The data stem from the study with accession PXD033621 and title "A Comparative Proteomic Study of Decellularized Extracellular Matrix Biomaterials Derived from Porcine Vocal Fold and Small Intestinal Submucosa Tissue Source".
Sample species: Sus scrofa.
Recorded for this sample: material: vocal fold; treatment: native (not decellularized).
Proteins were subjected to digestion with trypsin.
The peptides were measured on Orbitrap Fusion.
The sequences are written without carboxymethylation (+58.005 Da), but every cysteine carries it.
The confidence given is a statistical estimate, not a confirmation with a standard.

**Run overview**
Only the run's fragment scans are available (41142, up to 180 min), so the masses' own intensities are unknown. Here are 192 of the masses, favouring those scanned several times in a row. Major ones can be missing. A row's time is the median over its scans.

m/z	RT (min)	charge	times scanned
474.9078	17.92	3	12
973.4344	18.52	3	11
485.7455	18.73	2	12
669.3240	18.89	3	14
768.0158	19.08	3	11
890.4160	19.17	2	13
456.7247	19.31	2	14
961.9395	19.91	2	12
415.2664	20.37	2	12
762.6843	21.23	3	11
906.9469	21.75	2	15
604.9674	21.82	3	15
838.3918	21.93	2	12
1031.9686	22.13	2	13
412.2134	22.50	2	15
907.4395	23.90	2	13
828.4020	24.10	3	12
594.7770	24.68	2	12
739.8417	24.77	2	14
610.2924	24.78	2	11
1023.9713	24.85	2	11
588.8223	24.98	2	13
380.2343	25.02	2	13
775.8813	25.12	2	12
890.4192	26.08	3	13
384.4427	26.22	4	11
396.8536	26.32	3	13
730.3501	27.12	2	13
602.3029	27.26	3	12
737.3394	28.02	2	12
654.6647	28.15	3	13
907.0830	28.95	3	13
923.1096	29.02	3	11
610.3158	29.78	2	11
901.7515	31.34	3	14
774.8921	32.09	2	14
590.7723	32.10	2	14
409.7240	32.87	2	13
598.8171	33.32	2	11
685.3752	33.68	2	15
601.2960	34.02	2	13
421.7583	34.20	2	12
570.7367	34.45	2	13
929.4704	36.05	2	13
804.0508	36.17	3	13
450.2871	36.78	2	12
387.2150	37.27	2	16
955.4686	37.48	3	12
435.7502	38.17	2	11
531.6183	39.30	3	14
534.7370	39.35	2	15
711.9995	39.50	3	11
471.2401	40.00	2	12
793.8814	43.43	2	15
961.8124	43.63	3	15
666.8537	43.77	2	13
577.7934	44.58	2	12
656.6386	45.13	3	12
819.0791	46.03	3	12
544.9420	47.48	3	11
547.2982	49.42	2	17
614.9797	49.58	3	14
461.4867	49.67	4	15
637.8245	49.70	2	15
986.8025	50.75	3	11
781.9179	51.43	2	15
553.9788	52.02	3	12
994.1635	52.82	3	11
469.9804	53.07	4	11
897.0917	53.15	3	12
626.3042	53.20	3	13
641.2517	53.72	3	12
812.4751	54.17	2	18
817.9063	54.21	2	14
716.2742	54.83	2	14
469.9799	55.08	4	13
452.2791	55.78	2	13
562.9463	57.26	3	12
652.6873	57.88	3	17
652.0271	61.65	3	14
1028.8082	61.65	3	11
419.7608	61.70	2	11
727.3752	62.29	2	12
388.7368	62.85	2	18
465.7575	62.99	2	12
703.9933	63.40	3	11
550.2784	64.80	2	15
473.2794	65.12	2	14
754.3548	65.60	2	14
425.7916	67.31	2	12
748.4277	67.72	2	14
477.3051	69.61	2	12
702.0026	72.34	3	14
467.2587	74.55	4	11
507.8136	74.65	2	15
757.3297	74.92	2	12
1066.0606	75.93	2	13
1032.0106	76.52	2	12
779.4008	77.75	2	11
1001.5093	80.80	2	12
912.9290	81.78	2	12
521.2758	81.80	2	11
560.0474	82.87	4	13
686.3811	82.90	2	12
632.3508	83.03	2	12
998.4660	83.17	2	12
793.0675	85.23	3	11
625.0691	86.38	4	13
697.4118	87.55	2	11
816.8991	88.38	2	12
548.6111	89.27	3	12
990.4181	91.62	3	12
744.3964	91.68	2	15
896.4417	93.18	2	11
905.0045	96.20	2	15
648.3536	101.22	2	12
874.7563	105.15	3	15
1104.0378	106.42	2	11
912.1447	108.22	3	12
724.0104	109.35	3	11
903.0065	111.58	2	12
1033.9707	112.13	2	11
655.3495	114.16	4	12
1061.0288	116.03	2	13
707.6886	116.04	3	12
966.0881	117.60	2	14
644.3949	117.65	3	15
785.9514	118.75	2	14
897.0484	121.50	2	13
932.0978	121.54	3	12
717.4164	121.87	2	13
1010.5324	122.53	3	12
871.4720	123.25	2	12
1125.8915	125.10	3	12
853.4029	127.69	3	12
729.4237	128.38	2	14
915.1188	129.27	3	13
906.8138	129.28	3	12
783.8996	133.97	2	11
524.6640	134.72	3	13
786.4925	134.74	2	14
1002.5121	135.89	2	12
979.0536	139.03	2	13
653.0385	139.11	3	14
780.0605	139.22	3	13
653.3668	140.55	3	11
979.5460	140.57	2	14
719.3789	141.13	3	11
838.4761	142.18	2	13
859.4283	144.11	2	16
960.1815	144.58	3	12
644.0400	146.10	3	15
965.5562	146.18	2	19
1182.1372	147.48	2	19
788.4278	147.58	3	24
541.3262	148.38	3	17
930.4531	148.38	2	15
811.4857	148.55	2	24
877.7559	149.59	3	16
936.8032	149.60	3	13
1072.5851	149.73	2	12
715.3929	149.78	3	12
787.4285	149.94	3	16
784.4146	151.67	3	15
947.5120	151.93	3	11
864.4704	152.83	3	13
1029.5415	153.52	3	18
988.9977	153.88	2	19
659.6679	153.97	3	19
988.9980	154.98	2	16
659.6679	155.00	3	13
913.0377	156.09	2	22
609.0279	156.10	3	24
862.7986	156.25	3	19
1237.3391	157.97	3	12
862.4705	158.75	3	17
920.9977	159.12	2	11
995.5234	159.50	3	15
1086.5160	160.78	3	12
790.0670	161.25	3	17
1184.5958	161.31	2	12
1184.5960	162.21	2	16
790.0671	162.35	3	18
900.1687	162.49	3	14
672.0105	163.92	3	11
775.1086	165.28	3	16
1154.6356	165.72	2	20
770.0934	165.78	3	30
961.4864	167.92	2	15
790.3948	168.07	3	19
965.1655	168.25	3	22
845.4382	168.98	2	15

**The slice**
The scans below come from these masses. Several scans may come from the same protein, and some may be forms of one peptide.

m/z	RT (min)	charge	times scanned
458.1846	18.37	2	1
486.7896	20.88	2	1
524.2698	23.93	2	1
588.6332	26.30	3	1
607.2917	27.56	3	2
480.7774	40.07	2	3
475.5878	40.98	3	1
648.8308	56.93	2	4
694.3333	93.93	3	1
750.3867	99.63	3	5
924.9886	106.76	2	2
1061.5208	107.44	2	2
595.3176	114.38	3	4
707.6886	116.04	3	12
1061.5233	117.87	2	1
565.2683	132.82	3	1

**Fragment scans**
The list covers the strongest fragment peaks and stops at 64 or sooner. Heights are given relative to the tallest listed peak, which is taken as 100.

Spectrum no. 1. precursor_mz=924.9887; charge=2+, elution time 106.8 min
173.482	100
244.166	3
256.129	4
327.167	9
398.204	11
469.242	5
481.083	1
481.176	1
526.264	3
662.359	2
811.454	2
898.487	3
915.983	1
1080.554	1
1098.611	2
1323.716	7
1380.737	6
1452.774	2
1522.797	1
Peaks accounted for: y2 +PK (244.166), y7 (811.454), y8 +S (898.487), y10 +SL (1098.611), y13 +PGA (1323.716), y13²⁺ (662.359), y14 +G (1380.737), y16 +AA (1522.797), b3 +[+42.0106]-AAA (256.129), b4 +A (327.167), b5 +A (398.204), b6 +A (469.242), b7 +G (526.264), prec-H2O²⁺ (915.983)
Suggested sequence: [+42.0106]-AAAAAAGPGASLSPDELLPK
Confidence: high
Not ruled out: none

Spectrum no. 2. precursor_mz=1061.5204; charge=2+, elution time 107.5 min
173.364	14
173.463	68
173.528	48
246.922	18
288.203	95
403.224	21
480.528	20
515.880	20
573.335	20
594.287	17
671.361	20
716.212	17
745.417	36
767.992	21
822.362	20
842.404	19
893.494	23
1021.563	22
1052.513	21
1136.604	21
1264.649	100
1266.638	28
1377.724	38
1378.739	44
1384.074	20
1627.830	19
Peaks accounted for: y2 +LR (288.203), y3 +N[+0.9840] (403.224), y5 +VA (573.335), y7 +TA (745.417), y9 +YI (1021.563), y10 +D (1136.604), y12 +GA (1264.649), y13 +L (1377.724), y15 +SY (1627.830), prec-H2O²⁺ (1052.513), y13 iso1 (1378.739)
Suggested sequence: TTYESYLGADYITAVAN[+0.9840]LR
Confidence: very high
Not ruled out: none

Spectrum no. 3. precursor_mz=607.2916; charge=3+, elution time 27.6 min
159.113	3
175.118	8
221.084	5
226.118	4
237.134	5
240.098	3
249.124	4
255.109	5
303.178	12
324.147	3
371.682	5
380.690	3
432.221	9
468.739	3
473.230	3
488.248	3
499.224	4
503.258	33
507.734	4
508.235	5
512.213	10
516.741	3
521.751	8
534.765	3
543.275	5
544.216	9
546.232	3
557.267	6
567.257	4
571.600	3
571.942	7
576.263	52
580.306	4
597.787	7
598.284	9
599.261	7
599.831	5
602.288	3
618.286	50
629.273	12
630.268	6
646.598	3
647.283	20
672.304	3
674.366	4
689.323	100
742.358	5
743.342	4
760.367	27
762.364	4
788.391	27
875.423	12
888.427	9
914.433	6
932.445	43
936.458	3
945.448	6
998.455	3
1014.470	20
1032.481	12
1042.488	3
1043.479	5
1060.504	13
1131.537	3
Peaks accounted for: y1 +R (175.118), y2 +Q (303.178), y3 +E (432.221), y4 +A (503.258), y5 +D (618.286), y6 +A (689.323), y7 +V (788.391), y8 +S (875.423), y9 +G (932.445), y10 +Q (1060.504), b4 (546.232), b5 +T (647.283), b5²⁺ (324.147), b6 +L (760.367), b6²⁺ (380.690), b7 +Q (888.427), b8 +G (945.448), b8²⁺ (473.230), b9 +S (1032.481), b9²⁺ (516.741), y9-H2O (914.433), y10-H2O (1042.488), y10-NH3 (1043.479), y10-H2O²⁺ (521.751), b5-H2O (629.273), b6-H2O (742.358), b6-NH3 (743.342), b6-H2O²⁺ (371.682), b9-H2O (1014.470), b9-H2O²⁺ (507.734), b9-NH3²⁺ (508.235), b10-H2O²⁺ (557.267)
Suggested sequence: KQCQTLQGSVADAEQR
Confidence: very high
Not ruled out: none

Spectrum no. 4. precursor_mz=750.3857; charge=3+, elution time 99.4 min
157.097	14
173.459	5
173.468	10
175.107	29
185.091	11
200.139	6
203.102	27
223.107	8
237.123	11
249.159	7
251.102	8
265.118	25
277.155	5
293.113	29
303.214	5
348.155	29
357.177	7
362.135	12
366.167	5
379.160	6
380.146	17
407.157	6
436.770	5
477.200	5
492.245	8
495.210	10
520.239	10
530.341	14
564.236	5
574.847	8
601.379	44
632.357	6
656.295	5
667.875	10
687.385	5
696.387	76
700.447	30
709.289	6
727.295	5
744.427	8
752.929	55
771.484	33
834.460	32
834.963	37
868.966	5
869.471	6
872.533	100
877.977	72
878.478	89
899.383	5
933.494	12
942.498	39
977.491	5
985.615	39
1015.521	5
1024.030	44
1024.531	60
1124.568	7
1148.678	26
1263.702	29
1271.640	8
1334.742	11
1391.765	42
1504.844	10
Relative to scan 2, this peptide measures about 127.11 Da heavier. Shifted by that mass: scan 2's y3 to 530.341 (y4 here), y5 to 700.447 (y6 here), y7 to 872.533 (y8 here), y9 to 1148.678 (y10 here), y10 to 1263.702 (y11 here).
Peaks accounted for: y2 +RK (303.214), y4 +NL (530.341), y5 +A (601.379), y6 +V (700.447), y7 +A (771.484), y8 +T (872.533), y8²⁺ (436.770), y9 +I (985.615), y10 +Y (1148.678), y10²⁺ (574.847), y11 +D (1263.702), y11²⁺ (632.357), y12 +A (1334.742), y12²⁺ (667.875), y13 +G (1391.765), y13²⁺ (696.387), y14 +L (1504.844), y14²⁺ (752.929), y15²⁺ +Y (834.460), y16²⁺ +S (877.977), y17²⁺ +E (942.498), y18²⁺ +Y (1024.030), b2 +TT (203.102), b3 +Y (366.167), b4 +E (495.210), y3-NH3²⁺ (200.139), y13-H2O²⁺ (687.385), y16-H2O²⁺ (868.966), y16-NH3²⁺ (869.471), y17-H2O²⁺ (933.494), y18-NH3²⁺ (1015.521), b2-H2O (185.091), b3-H2O (348.155), b4-H2O (477.200), b5-H2O (564.236), b6-H2O (727.295), a2 (175.107), int. SY-CO (223.107), int. TY-CO (237.123), int. YL-CO (249.159), int. SY (251.102), int. TY (265.118), int. YL (277.155), int. YE (293.113), int. LGAD (357.177), int. YES-H2O (362.135), int. YES (380.146), int. GADY (407.157), y15²⁺ iso1 (834.963), y16²⁺ iso1 (878.478), y18²⁺ iso1 (1024.531)
Suggested sequence: TTYESYLGADYITAVANLRK
Confidence: very high
Not ruled out: none

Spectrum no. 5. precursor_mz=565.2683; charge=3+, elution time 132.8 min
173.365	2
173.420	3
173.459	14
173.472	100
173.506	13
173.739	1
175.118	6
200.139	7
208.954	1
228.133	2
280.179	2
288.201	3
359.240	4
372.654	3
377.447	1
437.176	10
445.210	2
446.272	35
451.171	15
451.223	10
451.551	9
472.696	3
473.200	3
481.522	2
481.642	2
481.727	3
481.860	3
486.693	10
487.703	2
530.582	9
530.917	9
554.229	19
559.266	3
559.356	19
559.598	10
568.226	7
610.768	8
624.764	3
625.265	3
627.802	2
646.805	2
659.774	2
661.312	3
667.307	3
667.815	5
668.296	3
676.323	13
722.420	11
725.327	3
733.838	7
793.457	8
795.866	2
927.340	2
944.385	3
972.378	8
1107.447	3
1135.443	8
Peaks accounted for: y1 +R (175.118), y2 +L (288.201), y3 +A (359.240), y4 +S (446.272), y5 +I (559.356), y5²⁺ (280.179), y6 +Y (722.420), y7 +A (793.457), y11²⁺ (676.323), y12²⁺ +D (733.838), b2 +NL (228.133), b8 (972.378), b9 +Y (1135.443), y11-NH3²⁺ (667.815), y12-NH3²⁺ (725.327), a2 (200.139), a8 (944.385), a9 (1107.447), prec-H2O³⁺ (559.266), prec-NH3³⁺ (559.598)
Suggested sequence: NLDPFFEAYISALR plus a calcium ion in place of two protons (+37.947 Da), site not determined
Confidence: high
Not ruled out: none

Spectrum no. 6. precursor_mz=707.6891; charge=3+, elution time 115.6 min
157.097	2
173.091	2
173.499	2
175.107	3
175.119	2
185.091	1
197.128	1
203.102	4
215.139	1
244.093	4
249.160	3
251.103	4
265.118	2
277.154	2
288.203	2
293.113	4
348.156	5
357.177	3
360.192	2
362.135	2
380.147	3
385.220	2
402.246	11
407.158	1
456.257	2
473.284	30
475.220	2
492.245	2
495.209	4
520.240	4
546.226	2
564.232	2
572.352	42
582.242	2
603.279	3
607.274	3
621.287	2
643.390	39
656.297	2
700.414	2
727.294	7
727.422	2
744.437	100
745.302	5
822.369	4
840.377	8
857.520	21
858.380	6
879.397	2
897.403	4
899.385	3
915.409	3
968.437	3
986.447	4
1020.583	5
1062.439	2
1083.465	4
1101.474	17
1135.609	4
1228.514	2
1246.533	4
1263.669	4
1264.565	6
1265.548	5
Against scan 2, this peptide measures about 0.98 Da lighter. The peaks in common include that scan's y2. Shifted by that mass: scan 2's y3 to 402.246, y5 to 572.352, y7 to 744.437, y9 to 1020.583, y10 to 1135.609.
Peaks accounted for: y1 +R (175.119), y2 +L (288.203), y3 +N (402.246), y4 +A (473.284), y5 +V (572.352), y6 +A (643.390), y7 +T (744.437), y8 +I (857.520), y9 +Y (1020.583), y10 +D (1135.609), y12 +GA (1263.669), b2 +TT (203.102), b4 +YE (495.209), b5 +S (582.242), b6 +Y (745.302), b7 +L (858.380), b8 +G (915.409), b9 +A (986.447), b10 +D (1101.474), y3-NH3 (385.220), y4-NH3 (456.257), b2-H2O (185.091), b3-H2O (348.156), b5-H2O (564.232), b6-H2O (727.294), b7-H2O (840.377), b8-H2O (897.403), b9-H2O (968.437), b10-H2O (1083.465), b11-H2O (1246.533), a2 (175.107), int. TA (173.091), int. IT-H2O (197.128), int. IT (215.139), int. GAD (244.093), int. YL-CO (249.160), int. SY (251.103), int. TY (265.118), int. YL (277.154), int. YE (293.113), int. LGAD (357.177), int. YES-H2O (362.135), int. YES (380.147), int. GADY (407.158)
Suggested sequence: TTYESYLGADYITAVANLR
Confidence: very high
Not ruled out: none

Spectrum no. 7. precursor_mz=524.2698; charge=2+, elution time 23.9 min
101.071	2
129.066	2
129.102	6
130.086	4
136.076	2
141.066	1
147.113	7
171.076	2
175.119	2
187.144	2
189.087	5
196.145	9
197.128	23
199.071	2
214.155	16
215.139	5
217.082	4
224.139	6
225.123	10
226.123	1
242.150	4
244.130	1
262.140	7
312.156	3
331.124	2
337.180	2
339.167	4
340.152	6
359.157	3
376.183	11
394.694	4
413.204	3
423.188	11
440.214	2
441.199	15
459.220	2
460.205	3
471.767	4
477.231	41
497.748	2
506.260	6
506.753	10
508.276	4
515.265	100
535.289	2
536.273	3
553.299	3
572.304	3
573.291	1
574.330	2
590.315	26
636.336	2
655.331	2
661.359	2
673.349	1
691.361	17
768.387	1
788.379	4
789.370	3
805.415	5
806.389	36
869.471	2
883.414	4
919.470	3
Peaks accounted for: y1 +K (147.113), y2 +D (262.140), y3 +N (376.183), y4 +T (477.231), y5 +L (590.315), y6 +T (691.361), y7 +D (806.389), y8 +L (919.470), b2 +QL (242.150), y1-H2O (129.102), y1-NH3 (130.086), y2-H2O (244.130), y3-NH3 (359.157), y4-H2O (459.220), y4-NH3 (460.205), y5-H2O (572.304), y5-NH3 (573.291), y6-H2O (673.349), y6-H2O²⁺ (337.180), y7-H2O (788.379), y7-NH3 (789.370), y7-H2O²⁺ (394.694), b2-H2O (224.139), b2-NH3 (225.123), b3-H2O (339.167), b3-NH3 (340.152), b4-H2O (440.214), b4-NH3 (441.199), b5-H2O (553.299), b6-NH3 (655.331), b7-H2O (768.387), b8-H2O (883.414), a1 (101.071), a2 (214.155), prec-H2O²⁺ (515.265), int. TL-CO (187.144), int. DT-CO (189.087), int. TL-H2O (197.128), int. DT-H2O (199.071), int. TL (215.139), int. DT (217.082), int. TND (331.124)
Suggested sequence: QLDTLTNDK
Confidence: very high
Not ruled out: none

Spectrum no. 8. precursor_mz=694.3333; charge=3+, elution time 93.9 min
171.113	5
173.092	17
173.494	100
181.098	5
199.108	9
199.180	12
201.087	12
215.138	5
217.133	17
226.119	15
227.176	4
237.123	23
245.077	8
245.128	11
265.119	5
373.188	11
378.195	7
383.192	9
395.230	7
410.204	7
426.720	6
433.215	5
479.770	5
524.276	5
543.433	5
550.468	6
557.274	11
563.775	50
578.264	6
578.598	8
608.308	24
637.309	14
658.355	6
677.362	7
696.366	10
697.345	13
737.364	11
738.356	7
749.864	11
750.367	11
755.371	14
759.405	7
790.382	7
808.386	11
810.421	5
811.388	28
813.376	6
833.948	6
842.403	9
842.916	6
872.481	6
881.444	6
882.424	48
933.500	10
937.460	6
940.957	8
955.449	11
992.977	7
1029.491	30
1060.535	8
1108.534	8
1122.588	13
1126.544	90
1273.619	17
Peaks accounted for: y3 +TFK (395.230), y4 +E (524.276), y6 +TA (696.366), y7 +D (811.388), y8 +A (882.424), y9 +F (1029.491), y10 +P (1126.544), y10²⁺ (563.775), y11 +F (1273.619), y11²⁺ (637.309), y13²⁺ +PQ (749.864), y17²⁺ (940.957), b2 +AE (201.087), b8 (808.386), b9 +F (955.449), y10-H2O (1108.534), b8-H2O (790.382), a2 (173.092), int. PT-CO (171.113), int. PT-H2O (181.098), int. PT (199.108), int. FP-CO (217.133), int. PQ (226.119), int. FP (245.128), int. PQF (373.188), int. PTPS (383.192), int. PSPQ (410.204), int. PSPQF (557.274), int. PTPSPQ (608.308), y13²⁺ iso1 (750.367)
Suggested sequence: AEPTPSPQFPFADTAETFK
Confidence: very high
Not ruled out: none

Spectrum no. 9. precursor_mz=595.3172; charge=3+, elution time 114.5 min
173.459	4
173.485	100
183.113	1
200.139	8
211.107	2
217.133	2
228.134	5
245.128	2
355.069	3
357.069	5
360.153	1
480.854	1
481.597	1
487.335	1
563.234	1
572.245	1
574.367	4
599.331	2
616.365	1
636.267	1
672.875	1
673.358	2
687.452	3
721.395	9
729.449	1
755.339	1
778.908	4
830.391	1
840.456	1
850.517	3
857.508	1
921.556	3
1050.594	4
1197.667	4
Compared with scan 5, this peptide measures about 90.15 Da heavier. Shared peaks include scan 5's b2. Shifted by that mass, divided by the ion's charge: that scan's y11²⁺ to 721.395 (y12²⁺ here), y12²⁺ to 778.908 (y13²⁺ here).
Peaks accounted for: y4 (487.335), y5 +S (574.367), y6 +I (687.452), y7 +Y (850.517), y8 +A (921.556), y9 +E (1050.594), y10 +F (1197.667), y10²⁺ (599.331), y11²⁺ +F (672.875), y12²⁺ +P (721.395), y13²⁺ +D (778.908), b2 +NL (228.134), b2-NH3 (211.107), a2 (200.139), int. DPF (360.153), int. PFFEAY (755.339)
Suggested sequence: NLDPFFEAYISALRK
Confidence: very high
Not ruled out: none

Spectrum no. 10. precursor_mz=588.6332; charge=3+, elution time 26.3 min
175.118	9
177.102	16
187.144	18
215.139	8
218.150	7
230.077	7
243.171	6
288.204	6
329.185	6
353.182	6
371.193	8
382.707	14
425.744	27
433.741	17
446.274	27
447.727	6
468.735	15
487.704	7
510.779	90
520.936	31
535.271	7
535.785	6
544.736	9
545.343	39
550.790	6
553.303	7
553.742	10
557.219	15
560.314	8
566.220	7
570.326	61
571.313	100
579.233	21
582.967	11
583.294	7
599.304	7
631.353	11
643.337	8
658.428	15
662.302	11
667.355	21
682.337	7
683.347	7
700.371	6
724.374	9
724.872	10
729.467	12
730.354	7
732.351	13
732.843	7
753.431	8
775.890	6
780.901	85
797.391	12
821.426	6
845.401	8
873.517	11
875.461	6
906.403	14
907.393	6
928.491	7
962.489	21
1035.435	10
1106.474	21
Peaks accounted for: y5 (446.274), y6 +V (545.343), y7 +I (658.428), y8 +A (729.467), y10 +GS (873.517), y16²⁺ (775.890), b6 (643.337), b10 (1035.435), b11 +A (1106.474), b11²⁺ (553.742), b11-H2O²⁺ (544.736), prec-NH3³⁺ (582.967)
Suggested sequence: GRPQGFSCGSAIVGGGKK
Confidence: high
Not ruled out: none

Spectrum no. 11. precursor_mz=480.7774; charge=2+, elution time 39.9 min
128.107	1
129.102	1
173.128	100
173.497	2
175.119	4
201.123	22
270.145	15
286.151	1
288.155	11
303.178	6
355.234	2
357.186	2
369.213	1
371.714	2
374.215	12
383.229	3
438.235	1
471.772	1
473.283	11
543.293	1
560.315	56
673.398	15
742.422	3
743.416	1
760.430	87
Peaks accounted for: y1 +R (175.119), y3 +GA (303.178), y4 +A (374.215), y5 +V (473.283), y6 +S (560.315), y7 +I (673.398), y8 +S (760.430), b2 +SI (201.123), b3 +S (288.155), y3-NH3 (286.151), y4-NH3 (357.186), y6-NH3 (543.293), y8-H2O (742.422), y8-H2O²⁺ (371.714), b3-H2O (270.145), b4-H2O (383.229), a2 (173.128), prec-H2O²⁺ (471.772)
Suggested sequence: SISISVAGAR
Confidence: very high
Not ruled out: none

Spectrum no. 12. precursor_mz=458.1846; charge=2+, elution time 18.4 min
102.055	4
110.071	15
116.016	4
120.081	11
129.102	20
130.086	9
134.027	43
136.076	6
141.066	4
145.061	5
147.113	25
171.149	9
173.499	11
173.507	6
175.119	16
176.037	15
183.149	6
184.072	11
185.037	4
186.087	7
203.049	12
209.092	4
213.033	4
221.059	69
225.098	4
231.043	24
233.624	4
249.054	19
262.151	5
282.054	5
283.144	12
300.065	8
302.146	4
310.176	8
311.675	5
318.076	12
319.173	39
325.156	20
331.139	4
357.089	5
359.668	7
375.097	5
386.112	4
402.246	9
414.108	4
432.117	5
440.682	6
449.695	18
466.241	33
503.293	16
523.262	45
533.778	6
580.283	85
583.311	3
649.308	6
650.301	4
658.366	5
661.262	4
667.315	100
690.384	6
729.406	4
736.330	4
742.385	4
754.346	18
Peaks accounted for: y1 +R (175.119), y2 +S (262.151), y3 +G (319.173), y4 +F (466.241), y4²⁺ (233.624), y5 +G (523.262), y6 +G (580.283), y7 +S (667.315), y8 +S (754.346), b2 +CS (249.054), y3-NH3 (302.146), y7-H2O (649.308), y7-H2O²⁺ (325.156), y8-H2O (736.330), b2-H2O (231.043), b3-H2O (318.076), b4-H2O (375.097), b5-H2O (432.117), a1 (134.027), a2 (221.059), int. SG (145.061), immonium F (120.081)
Suggested sequence: CSSGGFGSR
Confidence: very high
Not ruled out: none

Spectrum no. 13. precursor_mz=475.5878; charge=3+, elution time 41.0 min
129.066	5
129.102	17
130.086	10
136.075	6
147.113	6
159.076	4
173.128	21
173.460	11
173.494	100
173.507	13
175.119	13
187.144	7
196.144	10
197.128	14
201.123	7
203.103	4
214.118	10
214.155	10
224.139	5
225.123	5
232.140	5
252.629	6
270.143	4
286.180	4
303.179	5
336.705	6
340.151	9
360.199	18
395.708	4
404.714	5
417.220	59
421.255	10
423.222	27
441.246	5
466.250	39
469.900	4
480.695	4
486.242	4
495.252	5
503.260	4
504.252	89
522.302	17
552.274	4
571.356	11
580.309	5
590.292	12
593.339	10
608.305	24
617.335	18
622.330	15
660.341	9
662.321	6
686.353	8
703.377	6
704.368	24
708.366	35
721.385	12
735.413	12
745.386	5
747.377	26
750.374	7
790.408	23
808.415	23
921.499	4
Peaks accounted for: y1 +R (175.119), y2 +G (232.140), y3 +A (303.179), y4 +G (360.199), y5 +G (417.220), y6 +S (504.252), y6²⁺ (252.629), y7 +L (617.335), y8 +S (704.368), b6 (608.305), b7 +I (721.385), b8 +S (808.415), b8²⁺ (404.714), b9 +L (921.499), y6-H2O (486.242), y8-H2O (686.353), b3-NH3 (270.143), b5-H2O (503.260), b6-H2O (590.292), b7-H2O (703.377), b8-H2O (790.408), b8-H2O²⁺ (395.708), a6 (580.309), int. GA (129.066), int. SA (159.076), int. SI-CO (173.128), int. SI (201.123)
Suggested sequence: KSAFSSISLSGGAGR
Confidence: very high
Not ruled out: none

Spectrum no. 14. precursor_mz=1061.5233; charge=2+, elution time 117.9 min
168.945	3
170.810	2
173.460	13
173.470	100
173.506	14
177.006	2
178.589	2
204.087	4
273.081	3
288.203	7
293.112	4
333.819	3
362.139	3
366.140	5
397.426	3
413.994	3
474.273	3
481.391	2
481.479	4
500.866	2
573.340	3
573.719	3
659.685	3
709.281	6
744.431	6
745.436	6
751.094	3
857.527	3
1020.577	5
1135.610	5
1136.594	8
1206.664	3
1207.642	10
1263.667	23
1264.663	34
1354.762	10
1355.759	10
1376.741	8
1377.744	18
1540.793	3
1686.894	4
The same precursor as scan 2, but 10 min later. Recurring here: scan 2's y2, y5, y10, y12 and y13.
Peaks accounted for: y2 +LR (288.203), y4 +AN[+0.9840] (474.273), y5 +V (573.340), y7 +TA (745.436), y10 +DYI (1136.594), y11 +A (1207.642), y12 +G (1264.663), y13 +L (1377.744), y14 +Y (1540.793)
Suggested sequence: TTYESYLGADYITAVAN[+0.9840]LR
Confidence: high
Not ruled out: none

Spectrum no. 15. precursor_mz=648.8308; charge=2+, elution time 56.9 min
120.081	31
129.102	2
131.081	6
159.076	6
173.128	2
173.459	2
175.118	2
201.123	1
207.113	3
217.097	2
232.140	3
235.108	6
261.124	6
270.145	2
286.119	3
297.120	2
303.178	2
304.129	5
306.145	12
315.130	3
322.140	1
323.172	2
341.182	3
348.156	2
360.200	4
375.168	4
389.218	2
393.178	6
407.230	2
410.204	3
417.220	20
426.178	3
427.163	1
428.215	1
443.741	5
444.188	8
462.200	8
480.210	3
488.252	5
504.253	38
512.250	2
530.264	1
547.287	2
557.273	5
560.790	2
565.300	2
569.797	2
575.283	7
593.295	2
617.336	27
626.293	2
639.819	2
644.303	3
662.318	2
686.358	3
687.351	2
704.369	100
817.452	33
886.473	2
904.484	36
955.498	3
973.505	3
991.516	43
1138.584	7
Relative to scan 13, this peptide measures about 128.09 Da lighter. The peaks in common include that scan's y1, y2, y3, y4, y5, y6, y7 and y8. Shifted by that mass: that scan's b6 to 480.210 (b5 here), b7 to 593.295 (b6 here).
Peaks accounted for: y1 +R (175.118), y2 +G (232.140), y3 +A (303.178), y4 +G (360.200), y5 +G (417.220), y6 +S (504.253), y7 +L (617.336), y8 +S (704.369), y9 +I (817.452), y10 +S (904.484), y11 +S (991.516), y12 +F (1138.584), y12²⁺ (569.797), b2 +SA (159.076), b3 +F (306.145), b4 +S (393.178), b5 +S (480.210), b6 +I (593.295), y8-H2O (686.358), y10-H2O (886.473), y10-H2O²⁺ (443.741), y11-H2O (973.505), y12-H2O²⁺ (560.790), b4-H2O (375.168), b5-H2O (462.200), b6-H2O (575.283), b7-H2O (662.318), a2 (131.081), a6 (565.300), int. SI-CO (173.128), int. SI (201.123), int. FS-CO (207.113), int. FS-H2O (217.097), int. FS (235.108), int. FSS-H2O (304.129), int. FSS (322.140), immonium F (120.081)
Suggested sequence: SAFSSISLSGGAGR
Confidence: very high
Not ruled out: none

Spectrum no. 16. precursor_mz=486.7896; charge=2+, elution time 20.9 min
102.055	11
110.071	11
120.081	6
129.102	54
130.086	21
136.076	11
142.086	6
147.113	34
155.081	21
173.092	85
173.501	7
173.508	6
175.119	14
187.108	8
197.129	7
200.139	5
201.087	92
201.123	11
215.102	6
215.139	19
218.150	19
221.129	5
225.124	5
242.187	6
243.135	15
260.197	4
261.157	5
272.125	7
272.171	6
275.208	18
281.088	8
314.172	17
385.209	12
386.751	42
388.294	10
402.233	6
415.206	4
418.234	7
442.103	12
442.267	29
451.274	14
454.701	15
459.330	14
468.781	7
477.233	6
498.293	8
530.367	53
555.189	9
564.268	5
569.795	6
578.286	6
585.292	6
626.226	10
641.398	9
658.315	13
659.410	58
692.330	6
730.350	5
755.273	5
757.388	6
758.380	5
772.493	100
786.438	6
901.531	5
Peaks accounted for: y1 +K (147.113), y2 +K (275.208), y3 +L (388.294), y4 +A (459.330), y5 +A (530.367), y6 +E (659.410), y7 +L (772.493), y7²⁺ (386.751), y8 +E (901.531), y8²⁺ (451.274), b2 +AE (201.087), b3 +L (314.172), b6 +EAA (585.292), y1-H2O (129.102), y1-NH3 (130.086), y6-H2O (641.398), y8-H2O²⁺ (442.267), a2 (173.092), int. EL-CO (215.139), int. EL-H2O (225.124), int. LK (242.187), int. EL (243.135), int. EAA (272.125), int. LEAA (385.209), immonium E (102.055)
Suggested sequence: AELEAALKK
Confidence: very high
Not ruled out: none

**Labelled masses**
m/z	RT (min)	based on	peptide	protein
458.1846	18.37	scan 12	CSSGGFGSR	KRT4 (or a close relative)
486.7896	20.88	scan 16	AELEAALKK	KRT4 (or a close relative)
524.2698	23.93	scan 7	QLDTLTNDK	KRT4 (or a close relative)
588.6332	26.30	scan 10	GRPQGFSCGSAIVGGGKK	KRT4 (or a close relative)
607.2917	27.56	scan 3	KQCQTLQGSVADAEQR	KRT4 (or a close relative)
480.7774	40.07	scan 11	SISISVAGAR	KRT4 (or a close relative)
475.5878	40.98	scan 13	KSAFSSISLSGGAGR	KRT4 (or a close relative)
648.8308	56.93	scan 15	SAFSSISLSGGAGR	KRT4 (or a close relative)
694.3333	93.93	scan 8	AEPTPSPQFPFADTAETFK	Titin (A0A8D1FTM3)
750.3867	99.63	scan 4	TTYESYLGADYITAVANLRK	TF
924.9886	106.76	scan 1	[+42.0106]-AAAAAAGPGASLSPDELLPK	Mitochondrial import receptor subunit TOM22 homolog (A0A8D1QHQ9)
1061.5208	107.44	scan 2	TTYESYLGADYITAVAN[+0.9840]LR	TF
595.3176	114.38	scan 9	NLDPFFEAYISALRK	KRT4 (or a close relative)
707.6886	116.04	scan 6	TTYESYLGADYITAVANLR	TF
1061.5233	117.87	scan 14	TTYESYLGADYITAVAN[+0.9840]LR	TF
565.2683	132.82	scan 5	NLDPFFEAYISALR plus a calcium ion in place of two protons (+37.947 Da), site not determined	KRT4 (or a close relative)

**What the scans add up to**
- Scans 2, 4, 6 and 14: 2 peptides of Serotransferrin (TF, P09571). These scans cover residues 653-672 of its 696 residues.
- Scans 3, 5, 7, 9, 10, 11, 12, 13, 15 and 16: 10 peptides of Keratin 8 (KRT4, A0A8D1ZQ85). These scans cover residues 10-50, 60-69, 192-215, 383-398 and 411-419 of its 535 residues.